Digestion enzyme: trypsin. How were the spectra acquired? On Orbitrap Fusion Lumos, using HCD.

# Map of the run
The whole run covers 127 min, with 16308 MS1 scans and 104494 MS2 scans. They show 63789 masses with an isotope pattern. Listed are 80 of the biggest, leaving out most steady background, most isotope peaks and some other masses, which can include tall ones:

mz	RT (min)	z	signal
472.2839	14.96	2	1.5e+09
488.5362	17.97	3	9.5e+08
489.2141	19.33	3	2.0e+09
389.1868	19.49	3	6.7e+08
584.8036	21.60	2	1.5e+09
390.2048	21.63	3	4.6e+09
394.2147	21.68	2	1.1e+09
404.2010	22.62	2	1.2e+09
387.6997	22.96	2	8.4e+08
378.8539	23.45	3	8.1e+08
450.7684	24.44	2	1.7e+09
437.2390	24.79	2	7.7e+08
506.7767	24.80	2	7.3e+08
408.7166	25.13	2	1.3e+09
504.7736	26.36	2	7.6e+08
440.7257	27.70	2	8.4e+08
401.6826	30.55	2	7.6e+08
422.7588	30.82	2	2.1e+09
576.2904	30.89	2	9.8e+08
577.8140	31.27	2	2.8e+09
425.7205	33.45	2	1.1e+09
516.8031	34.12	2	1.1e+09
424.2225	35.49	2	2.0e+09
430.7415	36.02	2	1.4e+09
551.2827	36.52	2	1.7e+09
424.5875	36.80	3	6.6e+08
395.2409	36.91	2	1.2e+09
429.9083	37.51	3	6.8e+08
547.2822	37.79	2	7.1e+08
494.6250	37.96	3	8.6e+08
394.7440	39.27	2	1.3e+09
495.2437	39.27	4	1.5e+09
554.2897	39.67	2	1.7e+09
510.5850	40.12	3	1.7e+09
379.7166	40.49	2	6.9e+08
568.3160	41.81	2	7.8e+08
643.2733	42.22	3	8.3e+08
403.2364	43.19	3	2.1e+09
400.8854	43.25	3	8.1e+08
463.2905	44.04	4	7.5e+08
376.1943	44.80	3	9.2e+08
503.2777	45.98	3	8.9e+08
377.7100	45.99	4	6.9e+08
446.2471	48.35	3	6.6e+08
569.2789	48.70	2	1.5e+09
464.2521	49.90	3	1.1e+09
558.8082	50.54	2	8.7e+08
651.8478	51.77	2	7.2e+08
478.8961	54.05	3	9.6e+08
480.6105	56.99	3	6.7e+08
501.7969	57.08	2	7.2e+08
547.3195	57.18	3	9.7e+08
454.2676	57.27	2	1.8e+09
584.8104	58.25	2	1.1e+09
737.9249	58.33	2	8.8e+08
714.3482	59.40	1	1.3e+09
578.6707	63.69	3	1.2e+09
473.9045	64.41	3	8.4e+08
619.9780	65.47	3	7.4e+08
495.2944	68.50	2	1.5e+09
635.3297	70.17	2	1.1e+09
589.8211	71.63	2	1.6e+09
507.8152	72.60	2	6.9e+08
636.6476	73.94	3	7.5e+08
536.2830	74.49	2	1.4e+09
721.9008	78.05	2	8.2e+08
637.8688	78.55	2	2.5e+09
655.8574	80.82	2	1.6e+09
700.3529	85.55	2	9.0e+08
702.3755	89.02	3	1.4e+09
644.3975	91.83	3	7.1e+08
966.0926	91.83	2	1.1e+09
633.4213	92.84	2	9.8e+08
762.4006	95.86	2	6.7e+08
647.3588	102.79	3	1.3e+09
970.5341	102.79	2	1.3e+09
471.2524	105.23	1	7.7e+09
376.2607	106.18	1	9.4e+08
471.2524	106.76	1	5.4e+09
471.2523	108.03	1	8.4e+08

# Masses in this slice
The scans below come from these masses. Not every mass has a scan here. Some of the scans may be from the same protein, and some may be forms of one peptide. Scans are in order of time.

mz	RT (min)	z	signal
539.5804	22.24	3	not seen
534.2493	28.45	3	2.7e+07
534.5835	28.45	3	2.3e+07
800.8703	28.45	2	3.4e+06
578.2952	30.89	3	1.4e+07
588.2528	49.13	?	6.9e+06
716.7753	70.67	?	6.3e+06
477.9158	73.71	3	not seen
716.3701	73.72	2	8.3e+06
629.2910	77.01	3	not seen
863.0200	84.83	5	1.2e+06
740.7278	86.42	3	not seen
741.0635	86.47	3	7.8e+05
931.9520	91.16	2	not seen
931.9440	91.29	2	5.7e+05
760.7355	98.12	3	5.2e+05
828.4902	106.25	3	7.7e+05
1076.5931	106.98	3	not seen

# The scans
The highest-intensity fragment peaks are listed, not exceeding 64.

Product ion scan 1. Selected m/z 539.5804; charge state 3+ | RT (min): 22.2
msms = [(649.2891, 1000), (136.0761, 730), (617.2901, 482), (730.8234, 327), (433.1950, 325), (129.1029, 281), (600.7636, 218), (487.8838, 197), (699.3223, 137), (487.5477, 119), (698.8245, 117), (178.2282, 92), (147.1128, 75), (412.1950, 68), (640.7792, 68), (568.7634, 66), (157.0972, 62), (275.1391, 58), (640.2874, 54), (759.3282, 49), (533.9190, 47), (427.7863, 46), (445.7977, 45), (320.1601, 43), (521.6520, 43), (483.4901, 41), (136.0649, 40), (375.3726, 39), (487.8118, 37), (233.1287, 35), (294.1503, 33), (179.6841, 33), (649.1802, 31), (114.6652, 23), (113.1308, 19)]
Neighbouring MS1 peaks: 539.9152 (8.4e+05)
Likeliest peptide: GVYPSSSREDSSAM(ox)K
Probability: 0.90
Fragment ions: 147.1128 y1; 294.1503 y2; 600.7636 y11²⁺; 649.2891 y12²⁺; 433.1950 y12³⁺; 730.8234 y13²⁺; 487.5477 y13³⁺; 157.0972 b2; 320.1601 b3; 568.7634 y11-CH4SO²⁺; 617.2901 y12-CH4SO²⁺; 640.2874 y12-H2O²⁺; 640.7792 y12-NH3²⁺; 698.8245 y13-CH4SO²⁺; 129.1029 a2; 136.0761 immonium Y; 487.8838 y13³⁺ 13C; 699.3223 y13-CH4SO²⁺ 13C

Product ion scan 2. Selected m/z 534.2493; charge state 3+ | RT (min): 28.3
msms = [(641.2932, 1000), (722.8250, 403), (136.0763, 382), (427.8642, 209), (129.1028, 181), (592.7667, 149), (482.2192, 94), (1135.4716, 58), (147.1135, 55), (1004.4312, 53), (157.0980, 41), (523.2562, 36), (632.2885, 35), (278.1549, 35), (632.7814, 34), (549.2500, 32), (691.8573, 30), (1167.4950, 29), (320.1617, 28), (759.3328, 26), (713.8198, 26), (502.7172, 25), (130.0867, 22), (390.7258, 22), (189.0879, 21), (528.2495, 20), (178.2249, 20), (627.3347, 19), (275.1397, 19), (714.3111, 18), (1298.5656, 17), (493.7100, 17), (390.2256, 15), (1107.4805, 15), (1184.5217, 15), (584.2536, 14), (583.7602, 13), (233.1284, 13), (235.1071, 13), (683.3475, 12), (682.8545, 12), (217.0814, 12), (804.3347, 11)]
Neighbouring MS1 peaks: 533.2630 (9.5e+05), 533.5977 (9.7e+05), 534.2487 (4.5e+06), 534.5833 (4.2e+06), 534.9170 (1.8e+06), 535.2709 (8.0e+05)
Compared with scan 1, this peptide measures about 15.99 Da lighter. The peaks in common include that scan's b2, b3 and y1. Moved by the same mass, divided by the ion's charge: that scan's y2 to 278.1549, y11²⁺ to 592.7667, y12²⁺ to 641.2932, y12³⁺ to 427.8642, y13²⁺ to 722.8250.
Likeliest peptide: GVYPSSSREDSSAMK
Probability: 0.99
Fragment ions: 147.1135 y1; 278.1549 y2; 523.2562 y5; 549.2500 y10²⁺; 1184.5217 y11; 592.7667 y11²⁺; 641.2932 y12²⁺; 427.8642 y12³⁺; 722.8250 y13²⁺; 482.2192 y13³⁺; 157.0980 b2; 320.1617 b3; 130.0867 y1-NH3; 1167.4950 y11-NH3; 583.7602 y11-H2O²⁺; 584.2536 y11-NH3²⁺; 632.2885 y12-H2O²⁺; 632.7814 y12-NH3²⁺; 713.8198 y13-H2O²⁺; 714.3111 y13-NH3²⁺; 129.1028 a2; 528.2495 prec-H2O³⁺; 136.0763 immonium Y

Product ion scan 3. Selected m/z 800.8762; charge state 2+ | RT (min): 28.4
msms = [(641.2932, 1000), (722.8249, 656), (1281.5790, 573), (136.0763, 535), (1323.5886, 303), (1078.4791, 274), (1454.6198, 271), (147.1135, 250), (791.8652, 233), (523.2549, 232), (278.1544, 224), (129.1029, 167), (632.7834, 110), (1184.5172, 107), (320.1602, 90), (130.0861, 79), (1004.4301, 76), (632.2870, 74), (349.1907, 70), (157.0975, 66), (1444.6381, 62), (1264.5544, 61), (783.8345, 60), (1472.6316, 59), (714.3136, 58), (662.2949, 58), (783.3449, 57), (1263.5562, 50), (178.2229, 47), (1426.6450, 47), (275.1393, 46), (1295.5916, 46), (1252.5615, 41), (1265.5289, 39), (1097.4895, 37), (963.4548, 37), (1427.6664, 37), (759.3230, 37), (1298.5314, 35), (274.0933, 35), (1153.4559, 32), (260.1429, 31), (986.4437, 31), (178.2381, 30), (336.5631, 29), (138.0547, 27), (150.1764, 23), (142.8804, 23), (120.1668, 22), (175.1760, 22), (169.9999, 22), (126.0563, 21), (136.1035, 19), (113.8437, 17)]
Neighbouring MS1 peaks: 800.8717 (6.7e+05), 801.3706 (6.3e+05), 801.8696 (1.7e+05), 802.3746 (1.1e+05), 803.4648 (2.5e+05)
The same neutral mass as scan 2, at another charge and at about the same time. Shared peaks include that scan's b2, b3, y1, y2, y5, y11, y12²⁺ and y13²⁺.
Likeliest peptide: GVYPSSSREDSSAMK
Probability: 0.90
Fragment ions: 147.1135 y1; 278.1544 y2; 349.1907 y3; 523.2549 y5; 1097.4895 y10; 1184.5172 y11; 1281.5790 y12; 641.2932 y12²⁺; 1444.6381 y13; 722.8249 y13²⁺; 157.0975 b2; 320.1602 b3; 963.4548 b9; 1078.4791 b10; 1252.5615 b12; 1323.5886 b13; 662.2949 b13²⁺; 1454.6198 b14; 130.0861 y1-NH3; 260.1429 y2-H2O; 1263.5562 y12-H2O; 1264.5544 y12-NH3; 632.2870 y12-H2O²⁺; 632.7834 y12-NH3²⁺; 1426.6450 y13-H2O; 714.3136 y13-NH3²⁺; 129.1029 a2; 1295.5916 a13; 791.8652 prec-H2O²⁺; 136.0763 immonium Y

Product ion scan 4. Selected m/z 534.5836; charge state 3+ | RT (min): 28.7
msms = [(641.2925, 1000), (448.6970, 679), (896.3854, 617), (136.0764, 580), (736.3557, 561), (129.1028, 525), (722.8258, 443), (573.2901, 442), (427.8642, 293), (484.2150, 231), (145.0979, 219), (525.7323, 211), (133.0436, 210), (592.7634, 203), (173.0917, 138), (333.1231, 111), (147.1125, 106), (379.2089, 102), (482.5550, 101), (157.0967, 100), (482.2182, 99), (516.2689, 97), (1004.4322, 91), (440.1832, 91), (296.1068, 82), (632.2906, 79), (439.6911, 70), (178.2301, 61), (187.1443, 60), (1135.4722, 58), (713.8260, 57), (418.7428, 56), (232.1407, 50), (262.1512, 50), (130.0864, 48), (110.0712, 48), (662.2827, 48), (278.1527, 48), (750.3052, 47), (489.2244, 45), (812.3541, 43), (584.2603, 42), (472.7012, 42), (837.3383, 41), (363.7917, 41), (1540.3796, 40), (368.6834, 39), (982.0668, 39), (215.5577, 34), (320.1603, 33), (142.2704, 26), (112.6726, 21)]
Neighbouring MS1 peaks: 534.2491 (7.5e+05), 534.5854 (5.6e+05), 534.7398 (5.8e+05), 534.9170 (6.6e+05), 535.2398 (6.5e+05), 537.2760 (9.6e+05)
Likeliest peptide: GVYPSSSREDSSAMK via the M+1 peak
Probability: 0.90
Fragment ions: 147.1125 y1; 278.1527 y2; 592.7634 y11²⁺; 641.2925 y12²⁺; 427.8642 y12³⁺; 722.8258 y13²⁺; 482.2182 y13³⁺; 157.0967 b2; 320.1603 b3; 130.0864 y1-NH3; 632.2906 y12-H2O²⁺; 129.1028 a2; 136.0764 immonium Y; 482.5550 y13³⁺ 13C

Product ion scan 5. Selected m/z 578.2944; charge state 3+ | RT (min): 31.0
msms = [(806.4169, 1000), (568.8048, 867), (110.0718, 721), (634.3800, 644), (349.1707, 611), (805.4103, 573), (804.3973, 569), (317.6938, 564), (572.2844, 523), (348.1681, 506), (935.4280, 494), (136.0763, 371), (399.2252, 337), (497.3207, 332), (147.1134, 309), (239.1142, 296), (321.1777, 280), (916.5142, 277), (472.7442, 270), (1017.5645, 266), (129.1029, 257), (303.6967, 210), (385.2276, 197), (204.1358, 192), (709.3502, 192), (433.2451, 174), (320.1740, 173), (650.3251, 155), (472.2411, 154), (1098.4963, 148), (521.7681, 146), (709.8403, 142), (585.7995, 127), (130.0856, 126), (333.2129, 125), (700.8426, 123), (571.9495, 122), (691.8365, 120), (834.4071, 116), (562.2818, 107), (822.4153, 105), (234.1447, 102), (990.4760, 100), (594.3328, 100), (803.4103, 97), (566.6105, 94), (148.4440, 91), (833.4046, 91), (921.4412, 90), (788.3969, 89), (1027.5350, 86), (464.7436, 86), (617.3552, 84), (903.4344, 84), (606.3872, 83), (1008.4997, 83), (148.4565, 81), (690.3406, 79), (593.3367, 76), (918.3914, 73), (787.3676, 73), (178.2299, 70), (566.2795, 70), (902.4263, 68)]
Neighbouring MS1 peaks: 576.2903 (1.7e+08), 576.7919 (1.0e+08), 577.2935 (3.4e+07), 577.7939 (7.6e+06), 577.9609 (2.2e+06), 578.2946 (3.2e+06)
Likeliest peptide: RLINHYMNQETQGK via the M+1 peak
Probability: 0.99
Fragment ions: 147.1134 y1; 204.1358 y2; 433.2451 y4; 562.2818 y5; 690.3406 y6; 804.3973 y7; 935.4280 y8; 1098.4963 y9; 788.3969 y13²⁺; 497.3207 b4; 634.3800 b5; 317.6938 b5²⁺; 399.2252 b6²⁺; 464.7436 b7²⁺; 521.7681 b8²⁺; 585.7995 b9²⁺; 650.3251 b10²⁺; 700.8426 b11²⁺; 129.1029 y1-H2O; 130.0856 y1-NH3; 787.3676 y7-NH3; 918.3914 y8-NH3; 617.3552 b5-NH3; 691.8365 b11-H2O²⁺; 606.3872 a5; 571.9495 prec-H2O³⁺; 572.2844 prec-NH3³⁺; 110.0718 immonium H; 136.0763 immonium Y

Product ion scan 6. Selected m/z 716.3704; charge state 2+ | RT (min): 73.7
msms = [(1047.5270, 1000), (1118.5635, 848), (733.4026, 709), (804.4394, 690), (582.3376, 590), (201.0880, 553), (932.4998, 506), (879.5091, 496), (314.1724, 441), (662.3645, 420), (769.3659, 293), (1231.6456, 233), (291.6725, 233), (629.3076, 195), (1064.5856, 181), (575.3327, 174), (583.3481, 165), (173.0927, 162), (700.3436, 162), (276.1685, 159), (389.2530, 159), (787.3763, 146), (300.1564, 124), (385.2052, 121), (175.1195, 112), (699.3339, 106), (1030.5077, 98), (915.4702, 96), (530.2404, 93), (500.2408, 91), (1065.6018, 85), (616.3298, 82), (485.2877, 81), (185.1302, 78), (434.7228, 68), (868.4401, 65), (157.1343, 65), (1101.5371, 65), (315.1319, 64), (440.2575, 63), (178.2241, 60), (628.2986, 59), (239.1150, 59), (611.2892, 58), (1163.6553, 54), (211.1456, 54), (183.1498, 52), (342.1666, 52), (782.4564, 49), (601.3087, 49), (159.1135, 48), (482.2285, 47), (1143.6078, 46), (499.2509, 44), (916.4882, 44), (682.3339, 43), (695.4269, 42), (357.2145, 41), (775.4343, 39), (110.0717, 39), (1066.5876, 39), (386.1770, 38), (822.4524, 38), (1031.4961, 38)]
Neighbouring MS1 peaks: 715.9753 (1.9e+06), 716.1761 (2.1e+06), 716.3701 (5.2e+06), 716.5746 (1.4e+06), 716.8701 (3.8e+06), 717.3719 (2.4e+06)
Likeliest peptide: AELADQAASWLTR
Probability: 0.99
Fragment ions: 175.1195 y1; 276.1685 y2; 389.2530 y3; 575.3327 y4; 662.3645 y5; 733.4026 y6; 804.4394 y7; 932.4998 y8; 1047.5270 y9; 1118.5635 y10; 1231.6456 y11; 616.3298 y11²⁺; 201.0880 b2; 314.1724 b3; 500.2408 b5; 628.2986 b6; 699.3339 b7; 915.4702 y8-NH3; 1030.5077 y9-NH3; 1101.5371 y10-NH3; 482.2285 b5-H2O; 173.0927 a2; 157.1343 int LA-CO; 185.1302 int LA; 300.1564 int LAD; 315.1319 int ADQ
Further peaks fit a co-eluting peptide: HTFSGVASVESSSGEAFHVGKTPIVGQPSIPGGPVR, charge 5, m/z 715.98; its peaks: 239.1150 b2; 485.2877 y5; 530.2404 b5; 582.3376 y6; 629.3076 b6; 695.4269 y7; 700.3436 b7; 782.4564 y8; 787.3763 b8; 879.5091 y9; 1064.5856 y11; 1163.6553 y12

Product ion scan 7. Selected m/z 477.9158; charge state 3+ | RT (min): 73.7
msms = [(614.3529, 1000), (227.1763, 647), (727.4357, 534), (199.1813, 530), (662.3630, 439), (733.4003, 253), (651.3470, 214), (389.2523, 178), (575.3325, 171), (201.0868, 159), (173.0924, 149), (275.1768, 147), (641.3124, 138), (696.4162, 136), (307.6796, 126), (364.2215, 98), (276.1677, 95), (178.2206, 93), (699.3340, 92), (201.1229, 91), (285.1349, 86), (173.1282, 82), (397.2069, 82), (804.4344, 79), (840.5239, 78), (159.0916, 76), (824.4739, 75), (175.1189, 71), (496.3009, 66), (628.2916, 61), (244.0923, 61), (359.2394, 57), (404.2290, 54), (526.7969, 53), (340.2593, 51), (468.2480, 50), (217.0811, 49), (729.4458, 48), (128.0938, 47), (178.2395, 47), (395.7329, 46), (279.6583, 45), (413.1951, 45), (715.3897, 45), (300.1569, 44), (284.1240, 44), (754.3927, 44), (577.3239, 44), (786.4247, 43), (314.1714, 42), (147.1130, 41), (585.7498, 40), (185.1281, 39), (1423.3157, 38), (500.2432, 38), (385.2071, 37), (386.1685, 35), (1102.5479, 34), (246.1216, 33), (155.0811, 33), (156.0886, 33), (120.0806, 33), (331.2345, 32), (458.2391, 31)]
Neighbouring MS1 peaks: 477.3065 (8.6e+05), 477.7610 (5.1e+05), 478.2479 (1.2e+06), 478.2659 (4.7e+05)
The same neutral mass as scan 6, at another charge and at about the same time. Shared peaks include that scan's b7, y1, y2, y3, y4, y5, y6 and y7.
Likeliest peptide: AELADQAASWLTR
Probability: 0.99
Fragment ions: 175.1189 y1; 276.1677 y2; 389.2523 y3; 575.3325 y4; 662.3630 y5; 733.4003 y6; 804.4344 y7; 201.0868 b2; 314.1714 b3; 385.2071 b4; 500.2432 b5; 628.2916 b6; 699.3340 b7; 279.6583 y4-NH3²⁺; 715.3897 y6-H2O; 786.4247 y7-H2O; 458.2391 y8-NH3²⁺; 173.0924 a2; 300.1569 int LAD; 386.1685 int ADQA; 159.0916 immonium W

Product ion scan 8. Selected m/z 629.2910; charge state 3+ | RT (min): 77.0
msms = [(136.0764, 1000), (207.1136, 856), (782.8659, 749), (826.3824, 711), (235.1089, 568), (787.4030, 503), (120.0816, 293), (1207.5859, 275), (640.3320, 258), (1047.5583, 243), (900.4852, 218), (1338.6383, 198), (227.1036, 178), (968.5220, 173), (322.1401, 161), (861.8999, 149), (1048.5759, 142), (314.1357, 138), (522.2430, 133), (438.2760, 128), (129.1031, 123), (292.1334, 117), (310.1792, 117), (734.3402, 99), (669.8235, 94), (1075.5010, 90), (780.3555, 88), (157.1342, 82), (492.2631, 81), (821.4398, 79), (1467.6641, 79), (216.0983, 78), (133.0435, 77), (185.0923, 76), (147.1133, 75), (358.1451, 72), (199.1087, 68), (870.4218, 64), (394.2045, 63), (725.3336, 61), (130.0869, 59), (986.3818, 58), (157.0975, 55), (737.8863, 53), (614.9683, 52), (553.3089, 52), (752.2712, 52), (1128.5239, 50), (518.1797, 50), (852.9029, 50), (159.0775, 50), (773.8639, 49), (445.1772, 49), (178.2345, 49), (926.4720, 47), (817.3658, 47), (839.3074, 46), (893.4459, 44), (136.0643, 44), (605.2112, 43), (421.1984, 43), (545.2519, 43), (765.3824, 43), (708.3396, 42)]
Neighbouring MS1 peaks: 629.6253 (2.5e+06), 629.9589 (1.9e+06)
Likeliest peptide: YASPEMC(cam)FLFSDKYK
Probability: 0.99
Fragment ions: 147.1133 y1; 310.1792 y2; 438.2760 y3; 553.3089 y4; 640.3320 y5; 787.4030 y6; 394.2045 y6²⁺; 900.4852 y7; 1047.5583 y8; 1207.5859 y9; 1338.6383 y10; 669.8235 y10²⁺; 1467.6641 y11; 734.3402 y11²⁺; 782.8659 y12²⁺; 522.2430 y12³⁺; 826.3824 y13²⁺; 861.8999 y14²⁺; 235.1089 b2; 322.1401 b3; 839.3074 b7; 986.3818 b8; 129.1031 y1-H2O; 130.0869 y1-NH3; 725.3336 y11-H2O²⁺; 773.8639 y12-H2O²⁺; 817.3658 y13-H2O²⁺; 852.9029 y14-H2O²⁺; 207.1136 a2; 157.0975 int SP-CO; 159.0775 int AS; 185.0923 int SP; 199.1087 int PE-CO; 227.1036 int PE; 314.1357 int SPE; 358.1451 int PEM; 445.1772 int SPEM; 518.1797 int PEMC(cam); 120.0816 immonium F; 133.0435 immonium C(cam); 136.0764 immonium Y

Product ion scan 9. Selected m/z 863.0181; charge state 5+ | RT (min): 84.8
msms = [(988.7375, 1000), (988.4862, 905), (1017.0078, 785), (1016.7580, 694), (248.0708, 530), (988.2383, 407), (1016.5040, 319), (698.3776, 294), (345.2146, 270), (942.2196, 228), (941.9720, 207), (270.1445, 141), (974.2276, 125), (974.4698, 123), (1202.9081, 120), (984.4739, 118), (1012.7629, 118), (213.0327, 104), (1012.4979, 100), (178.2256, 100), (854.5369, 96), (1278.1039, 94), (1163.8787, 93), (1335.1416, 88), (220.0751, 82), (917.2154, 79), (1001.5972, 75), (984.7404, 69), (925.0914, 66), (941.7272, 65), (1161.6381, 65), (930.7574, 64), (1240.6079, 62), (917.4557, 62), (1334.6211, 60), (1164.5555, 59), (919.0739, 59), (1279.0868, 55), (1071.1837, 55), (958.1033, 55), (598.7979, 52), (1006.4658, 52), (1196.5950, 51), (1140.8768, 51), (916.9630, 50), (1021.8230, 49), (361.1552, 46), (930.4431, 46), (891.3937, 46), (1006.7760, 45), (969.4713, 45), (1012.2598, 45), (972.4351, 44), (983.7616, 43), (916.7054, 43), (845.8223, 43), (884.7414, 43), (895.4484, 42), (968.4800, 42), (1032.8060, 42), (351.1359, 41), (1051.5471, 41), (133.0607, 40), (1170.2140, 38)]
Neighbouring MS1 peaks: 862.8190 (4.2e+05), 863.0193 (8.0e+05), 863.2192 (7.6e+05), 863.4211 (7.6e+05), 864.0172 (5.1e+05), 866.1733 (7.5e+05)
Likeliest peptide: SC(cam)IGETSETRQC(cam)EDEELEHLRLLEPHC(cam)FPLSLVPTK via the M+1 peak
Probability: 0.55
Fragment ions: 345.2146 y3; 854.5369 y8; 1001.5972 y9; 1161.6381 y10; 698.3776 y12²⁺; 248.0708 b2; 361.1552 b3; 220.0751 a2

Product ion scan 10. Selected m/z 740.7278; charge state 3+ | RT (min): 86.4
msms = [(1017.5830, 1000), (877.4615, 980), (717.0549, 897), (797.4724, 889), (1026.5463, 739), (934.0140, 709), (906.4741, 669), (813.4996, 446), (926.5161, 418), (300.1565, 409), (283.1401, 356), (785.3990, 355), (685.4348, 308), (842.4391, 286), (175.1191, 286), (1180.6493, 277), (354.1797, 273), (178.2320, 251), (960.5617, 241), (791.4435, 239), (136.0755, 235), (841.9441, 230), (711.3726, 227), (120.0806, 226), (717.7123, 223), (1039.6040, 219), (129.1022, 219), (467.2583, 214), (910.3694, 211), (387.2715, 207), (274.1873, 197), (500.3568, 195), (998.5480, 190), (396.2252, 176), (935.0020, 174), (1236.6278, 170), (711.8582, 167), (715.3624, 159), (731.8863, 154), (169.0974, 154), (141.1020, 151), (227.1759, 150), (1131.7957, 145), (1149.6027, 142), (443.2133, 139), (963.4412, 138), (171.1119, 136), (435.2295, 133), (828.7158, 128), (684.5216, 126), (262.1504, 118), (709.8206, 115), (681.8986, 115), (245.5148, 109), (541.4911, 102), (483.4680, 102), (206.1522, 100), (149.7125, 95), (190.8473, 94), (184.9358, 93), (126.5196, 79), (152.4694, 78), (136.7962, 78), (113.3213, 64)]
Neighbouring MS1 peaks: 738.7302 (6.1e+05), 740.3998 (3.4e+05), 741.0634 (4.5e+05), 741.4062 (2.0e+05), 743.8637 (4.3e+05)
Likeliest peptide: APGQLALFSVSDKN(deam)GLVEFAR
Probability: 0.98
Fragment ions: 175.1191 y1; 791.4435 y7; 396.2252 y7²⁺; 906.4741 y8; 1149.6027 y10; 1236.6278 y11; 711.8582 y13²⁺; 785.3990 y14²⁺; 841.9441 y15²⁺; 877.4615 y16²⁺; 934.0140 y17²⁺; 1026.5463 y19²⁺; 717.0549 y20³⁺; 169.0974 b2; 354.1797 b4; 467.2583 b5; 715.3624 b14²⁺; 141.1020 a2; 283.1401 int PGQ; 120.0806 immonium F; 842.4391 y15²⁺ 13C

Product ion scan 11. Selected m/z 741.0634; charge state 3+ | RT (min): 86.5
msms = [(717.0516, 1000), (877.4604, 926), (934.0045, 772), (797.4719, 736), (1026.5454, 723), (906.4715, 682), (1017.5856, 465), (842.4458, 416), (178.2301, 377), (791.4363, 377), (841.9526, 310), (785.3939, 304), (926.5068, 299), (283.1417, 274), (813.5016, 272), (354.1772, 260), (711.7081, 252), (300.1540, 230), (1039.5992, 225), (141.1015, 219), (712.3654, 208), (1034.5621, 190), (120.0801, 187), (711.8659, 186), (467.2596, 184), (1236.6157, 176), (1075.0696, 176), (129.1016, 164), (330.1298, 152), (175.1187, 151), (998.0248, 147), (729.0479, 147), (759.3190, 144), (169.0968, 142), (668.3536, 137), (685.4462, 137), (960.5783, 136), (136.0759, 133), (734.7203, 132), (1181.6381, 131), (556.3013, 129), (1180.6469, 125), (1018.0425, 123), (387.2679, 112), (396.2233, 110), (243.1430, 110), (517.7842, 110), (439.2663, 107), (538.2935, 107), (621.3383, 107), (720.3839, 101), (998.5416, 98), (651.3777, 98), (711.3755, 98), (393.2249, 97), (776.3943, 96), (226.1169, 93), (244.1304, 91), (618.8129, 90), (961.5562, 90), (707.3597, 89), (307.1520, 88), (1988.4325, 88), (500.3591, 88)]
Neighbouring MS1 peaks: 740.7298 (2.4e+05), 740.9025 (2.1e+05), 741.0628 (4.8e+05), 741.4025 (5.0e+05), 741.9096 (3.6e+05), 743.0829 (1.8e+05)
Likeliest peptide: APGQLALFSVSDKN(deam)GLVEFAR via the M+1 peak
Probability: 0.90
Fragment ions: 175.1187 y1; 393.2249 y3; 621.3383 y5; 791.4363 y7; 396.2233 y7²⁺; 906.4715 y8; 1034.5621 y9; 517.7842 y9²⁺; 1236.6157 y11; 618.8129 y11²⁺; 668.3536 y12²⁺; 711.8659 y13²⁺; 785.3939 y14²⁺; 841.9526 y15²⁺; 877.4604 y16²⁺; 934.0045 y17²⁺; 998.0248 y18²⁺; 1026.5454 y19²⁺; 1075.0696 y20²⁺; 717.0516 y20³⁺; 169.0968 b2; 226.1169 b3; 354.1772 b4; 467.2596 b5; 538.2935 b6; 651.3777 b7; 776.3943 y14-H2O²⁺; 1018.0425 y19-NH3²⁺; 141.1015 a2; 439.2663 a5; 734.7203 prec-H2O³⁺; 244.1304 int DK; 283.1417 int PGQ; 120.0801 immonium F; 712.3654 y13²⁺ 13C

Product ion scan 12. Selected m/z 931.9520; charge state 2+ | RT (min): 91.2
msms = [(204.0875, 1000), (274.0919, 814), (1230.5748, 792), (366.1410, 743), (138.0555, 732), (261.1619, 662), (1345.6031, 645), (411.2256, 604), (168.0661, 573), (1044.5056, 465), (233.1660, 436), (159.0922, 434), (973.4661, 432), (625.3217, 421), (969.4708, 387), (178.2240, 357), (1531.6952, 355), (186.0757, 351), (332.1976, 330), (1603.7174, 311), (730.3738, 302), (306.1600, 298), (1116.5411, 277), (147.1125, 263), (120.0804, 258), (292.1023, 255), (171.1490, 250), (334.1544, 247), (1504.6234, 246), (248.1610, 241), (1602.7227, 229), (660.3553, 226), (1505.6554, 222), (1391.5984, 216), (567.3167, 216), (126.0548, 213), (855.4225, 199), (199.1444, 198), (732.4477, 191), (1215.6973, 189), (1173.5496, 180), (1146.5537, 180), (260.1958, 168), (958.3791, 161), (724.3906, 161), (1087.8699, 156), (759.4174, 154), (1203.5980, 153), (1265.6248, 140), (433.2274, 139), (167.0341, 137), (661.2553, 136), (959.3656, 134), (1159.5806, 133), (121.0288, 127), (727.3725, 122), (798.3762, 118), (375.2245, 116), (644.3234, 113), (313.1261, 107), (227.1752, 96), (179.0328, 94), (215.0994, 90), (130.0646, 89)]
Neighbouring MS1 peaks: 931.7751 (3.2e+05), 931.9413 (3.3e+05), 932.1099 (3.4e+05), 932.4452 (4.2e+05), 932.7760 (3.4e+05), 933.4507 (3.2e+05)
Likeliest peptide: LFAWDNFNMVSYDIK
Probability: 0.90
Fragment ions: 147.1125 y1; 260.1958 y2; 375.2245 y3; 625.3217 y5; 724.3906 y6; 855.4225 y7; 969.4708 y8; 1116.5411 y9; 1230.5748 y10; 1345.6031 y11; 1531.6952 y12; 1602.7227 y13; 261.1619 b2; 332.1976 b3; 1603.7174 b13; 233.1660 a2; 120.0804 immonium F; 159.0922 immonium W

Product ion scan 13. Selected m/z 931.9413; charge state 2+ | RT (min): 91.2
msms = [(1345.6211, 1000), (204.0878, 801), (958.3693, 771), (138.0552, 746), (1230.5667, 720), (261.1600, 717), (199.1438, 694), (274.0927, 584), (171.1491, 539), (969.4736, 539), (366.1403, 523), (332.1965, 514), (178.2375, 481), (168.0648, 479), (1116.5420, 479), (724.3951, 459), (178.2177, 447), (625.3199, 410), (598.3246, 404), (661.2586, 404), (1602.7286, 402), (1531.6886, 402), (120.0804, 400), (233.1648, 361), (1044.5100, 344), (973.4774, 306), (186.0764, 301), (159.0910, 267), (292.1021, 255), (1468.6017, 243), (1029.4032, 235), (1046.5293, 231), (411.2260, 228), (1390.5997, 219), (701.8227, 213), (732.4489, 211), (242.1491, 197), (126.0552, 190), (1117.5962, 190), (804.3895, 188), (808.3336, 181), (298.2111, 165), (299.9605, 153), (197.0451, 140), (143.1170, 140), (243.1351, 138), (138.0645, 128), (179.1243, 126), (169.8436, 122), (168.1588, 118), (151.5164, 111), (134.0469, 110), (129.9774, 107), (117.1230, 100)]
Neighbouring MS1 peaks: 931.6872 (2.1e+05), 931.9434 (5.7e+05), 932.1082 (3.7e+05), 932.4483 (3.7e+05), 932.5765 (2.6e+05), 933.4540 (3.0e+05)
The same precursor as scan 12 and at about the same time. Recurring here: scan 12's b3, y5, y6, y8, y9, y11, y12 and y13.
Likeliest peptide: LFAWDNFNMVSYDIK
Probability: 0.90
Fragment ions: 625.3199 y5; 724.3951 y6; 969.4736 y8; 1116.5420 y9; 1345.6211 y11; 1531.6886 y12; 1602.7286 y13; 261.1600 b2; 332.1965 b3; 233.1648 a2; 120.0804 immonium F; 159.0910 immonium W

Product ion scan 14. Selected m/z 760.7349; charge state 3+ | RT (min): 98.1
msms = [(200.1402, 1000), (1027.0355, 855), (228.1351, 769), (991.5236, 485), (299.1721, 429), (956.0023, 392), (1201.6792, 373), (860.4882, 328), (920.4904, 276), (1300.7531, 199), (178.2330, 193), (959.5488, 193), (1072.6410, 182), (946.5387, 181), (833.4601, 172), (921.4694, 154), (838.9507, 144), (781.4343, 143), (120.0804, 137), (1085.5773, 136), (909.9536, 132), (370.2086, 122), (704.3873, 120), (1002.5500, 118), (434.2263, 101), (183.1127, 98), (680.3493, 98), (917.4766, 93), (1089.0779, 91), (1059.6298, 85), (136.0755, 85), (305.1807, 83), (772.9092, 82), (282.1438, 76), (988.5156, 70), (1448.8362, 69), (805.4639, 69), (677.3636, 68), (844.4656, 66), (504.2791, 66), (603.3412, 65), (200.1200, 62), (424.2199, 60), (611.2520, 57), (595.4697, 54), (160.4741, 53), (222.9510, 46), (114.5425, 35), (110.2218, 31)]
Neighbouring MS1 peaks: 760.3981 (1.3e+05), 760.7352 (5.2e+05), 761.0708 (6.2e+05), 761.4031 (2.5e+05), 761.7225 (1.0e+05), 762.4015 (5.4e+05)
Likeliest peptide: NLAAAYDNFVELVANLKEGTK
Probability: 0.99
Fragment ions: 305.1807 y3; 434.2263 y4; 860.4882 y8; 959.5488 y9; 1072.6410 y10; 1201.6792 y11; 1300.7531 y12; 781.4343 y14²⁺; 838.9507 y15²⁺; 920.4904 y16²⁺; 956.0023 y17²⁺; 991.5236 y18²⁺; 1027.0355 y19²⁺; 228.1351 b2; 299.1721 b3; 370.2086 b4; 988.5156 b18²⁺; 282.1438 b3-NH3; 424.2199 b5-NH3; 200.1402 a2; 120.0804 immonium F; 136.0755 immonium Y

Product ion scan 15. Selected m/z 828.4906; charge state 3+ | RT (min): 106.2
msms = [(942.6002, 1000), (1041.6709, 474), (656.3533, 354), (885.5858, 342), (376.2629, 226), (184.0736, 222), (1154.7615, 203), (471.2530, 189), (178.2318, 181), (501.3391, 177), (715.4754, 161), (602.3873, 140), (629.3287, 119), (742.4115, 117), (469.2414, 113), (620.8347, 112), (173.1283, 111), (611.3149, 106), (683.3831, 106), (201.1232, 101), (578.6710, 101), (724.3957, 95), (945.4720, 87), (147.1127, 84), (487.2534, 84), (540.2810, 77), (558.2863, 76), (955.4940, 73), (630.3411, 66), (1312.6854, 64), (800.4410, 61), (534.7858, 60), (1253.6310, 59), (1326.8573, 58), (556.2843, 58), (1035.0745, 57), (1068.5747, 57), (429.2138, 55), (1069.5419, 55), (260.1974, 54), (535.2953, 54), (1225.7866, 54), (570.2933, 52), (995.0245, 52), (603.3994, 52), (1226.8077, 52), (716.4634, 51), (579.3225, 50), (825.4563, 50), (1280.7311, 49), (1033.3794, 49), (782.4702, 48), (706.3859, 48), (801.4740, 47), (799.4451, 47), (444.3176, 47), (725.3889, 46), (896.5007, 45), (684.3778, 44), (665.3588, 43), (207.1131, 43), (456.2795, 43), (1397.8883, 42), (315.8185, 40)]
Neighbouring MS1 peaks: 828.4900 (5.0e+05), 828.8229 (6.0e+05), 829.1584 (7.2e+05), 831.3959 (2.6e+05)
Likeliest peptide: TVSQAAALGSSIATALVGGLITGAILK
Probability: 0.99
Fragment ions: 147.1127 y1; 260.1974 y2; 444.3176 y4; 501.3391 y5; 602.3873 y6; 715.4754 y7; 885.5858 y9; 942.6002 y10; 1041.6709 y11; 1154.7615 y12; 1225.7866 y13; 1326.8573 y14; 1397.8883 y15; 201.1232 b2; 487.2534 b5; 558.2863 b6; 629.3287 b7; 742.4115 b8; 799.4451 b9; 469.2414 b5-H2O; 540.2810 b6-H2O; 611.3149 b7-H2O; 724.3957 b8-H2O; 725.3889 b8-NH3; 955.4940 b11-H2O; 1068.5747 b12-H2O; 1069.5419 b12-NH3; 1312.6854 b15-NH3; 173.1283 a2

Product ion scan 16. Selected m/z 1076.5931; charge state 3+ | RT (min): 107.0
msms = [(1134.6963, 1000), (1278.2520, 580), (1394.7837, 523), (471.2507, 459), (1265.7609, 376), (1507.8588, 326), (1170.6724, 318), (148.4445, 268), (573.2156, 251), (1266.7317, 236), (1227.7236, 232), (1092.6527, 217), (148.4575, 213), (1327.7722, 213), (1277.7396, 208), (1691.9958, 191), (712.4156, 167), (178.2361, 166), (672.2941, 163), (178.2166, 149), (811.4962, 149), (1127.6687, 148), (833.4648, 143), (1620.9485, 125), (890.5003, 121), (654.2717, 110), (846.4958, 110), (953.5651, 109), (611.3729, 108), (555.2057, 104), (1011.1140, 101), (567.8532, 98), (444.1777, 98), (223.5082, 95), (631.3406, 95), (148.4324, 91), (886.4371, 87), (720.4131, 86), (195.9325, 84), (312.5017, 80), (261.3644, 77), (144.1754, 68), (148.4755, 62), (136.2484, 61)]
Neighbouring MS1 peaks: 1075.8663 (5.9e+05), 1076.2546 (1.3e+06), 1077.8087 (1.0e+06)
Likeliest peptide: GGVDDEVTLSAYITIALLEMPLLVTHSIVR via the M+2 peak
Probability: 0.90
Fragment ions: 611.3729 y5; 712.4156 y6; 1134.6963 y10; 567.8532 y10²⁺; 1265.7609 y11; 1394.7837 y12; 1507.8588 y13; 1620.9485 y14; 1691.9958 y15; 846.4958 y15²⁺; 953.5651 y17²⁺; 1170.6724 y21²⁺; 1277.7396 y23²⁺; 444.1777 b5; 573.2156 b6; 672.2941 b7; 555.2057 b6-H2O; 654.2717 b7-H2O; 1278.2520 y23²⁺ 13C

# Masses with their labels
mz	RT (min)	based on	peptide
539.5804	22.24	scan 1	GVYPSSSREDSSAM(ox)K
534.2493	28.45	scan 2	GVYPSSSREDSSAMK
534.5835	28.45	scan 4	GVYPSSSREDSSAMK via the M+1 peak
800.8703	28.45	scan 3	GVYPSSSREDSSAMK
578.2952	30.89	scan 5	RLINHYMNQETQGK via the M+1 peak
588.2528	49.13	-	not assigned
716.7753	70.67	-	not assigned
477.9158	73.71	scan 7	AELADQAASWLTR
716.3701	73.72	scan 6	AELADQAASWLTR
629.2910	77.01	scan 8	YASPEMC(cam)FLFSDKYK
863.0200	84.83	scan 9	SC(cam)IGETSETRQC(cam)EDEELEHLRLLEPHC(cam)FPLSLVPTK via the M+1 peak (uncertain)
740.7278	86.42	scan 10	APGQLALFSVSDKN(deam)GLVEFAR
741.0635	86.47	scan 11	APGQLALFSVSDKN(deam)GLVEFAR via the M+1 peak
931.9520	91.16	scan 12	LFAWDNFNMVSYDIK
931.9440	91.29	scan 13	LFAWDNFNMVSYDIK
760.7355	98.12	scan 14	NLAAAYDNFVELVANLKEGTK
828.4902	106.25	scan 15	TVSQAAALGSSIATALVGGLITGAILK
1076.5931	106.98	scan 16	GGVDDEVTLSAYITIALLEMPLLVTHSIVR via the M+2 peak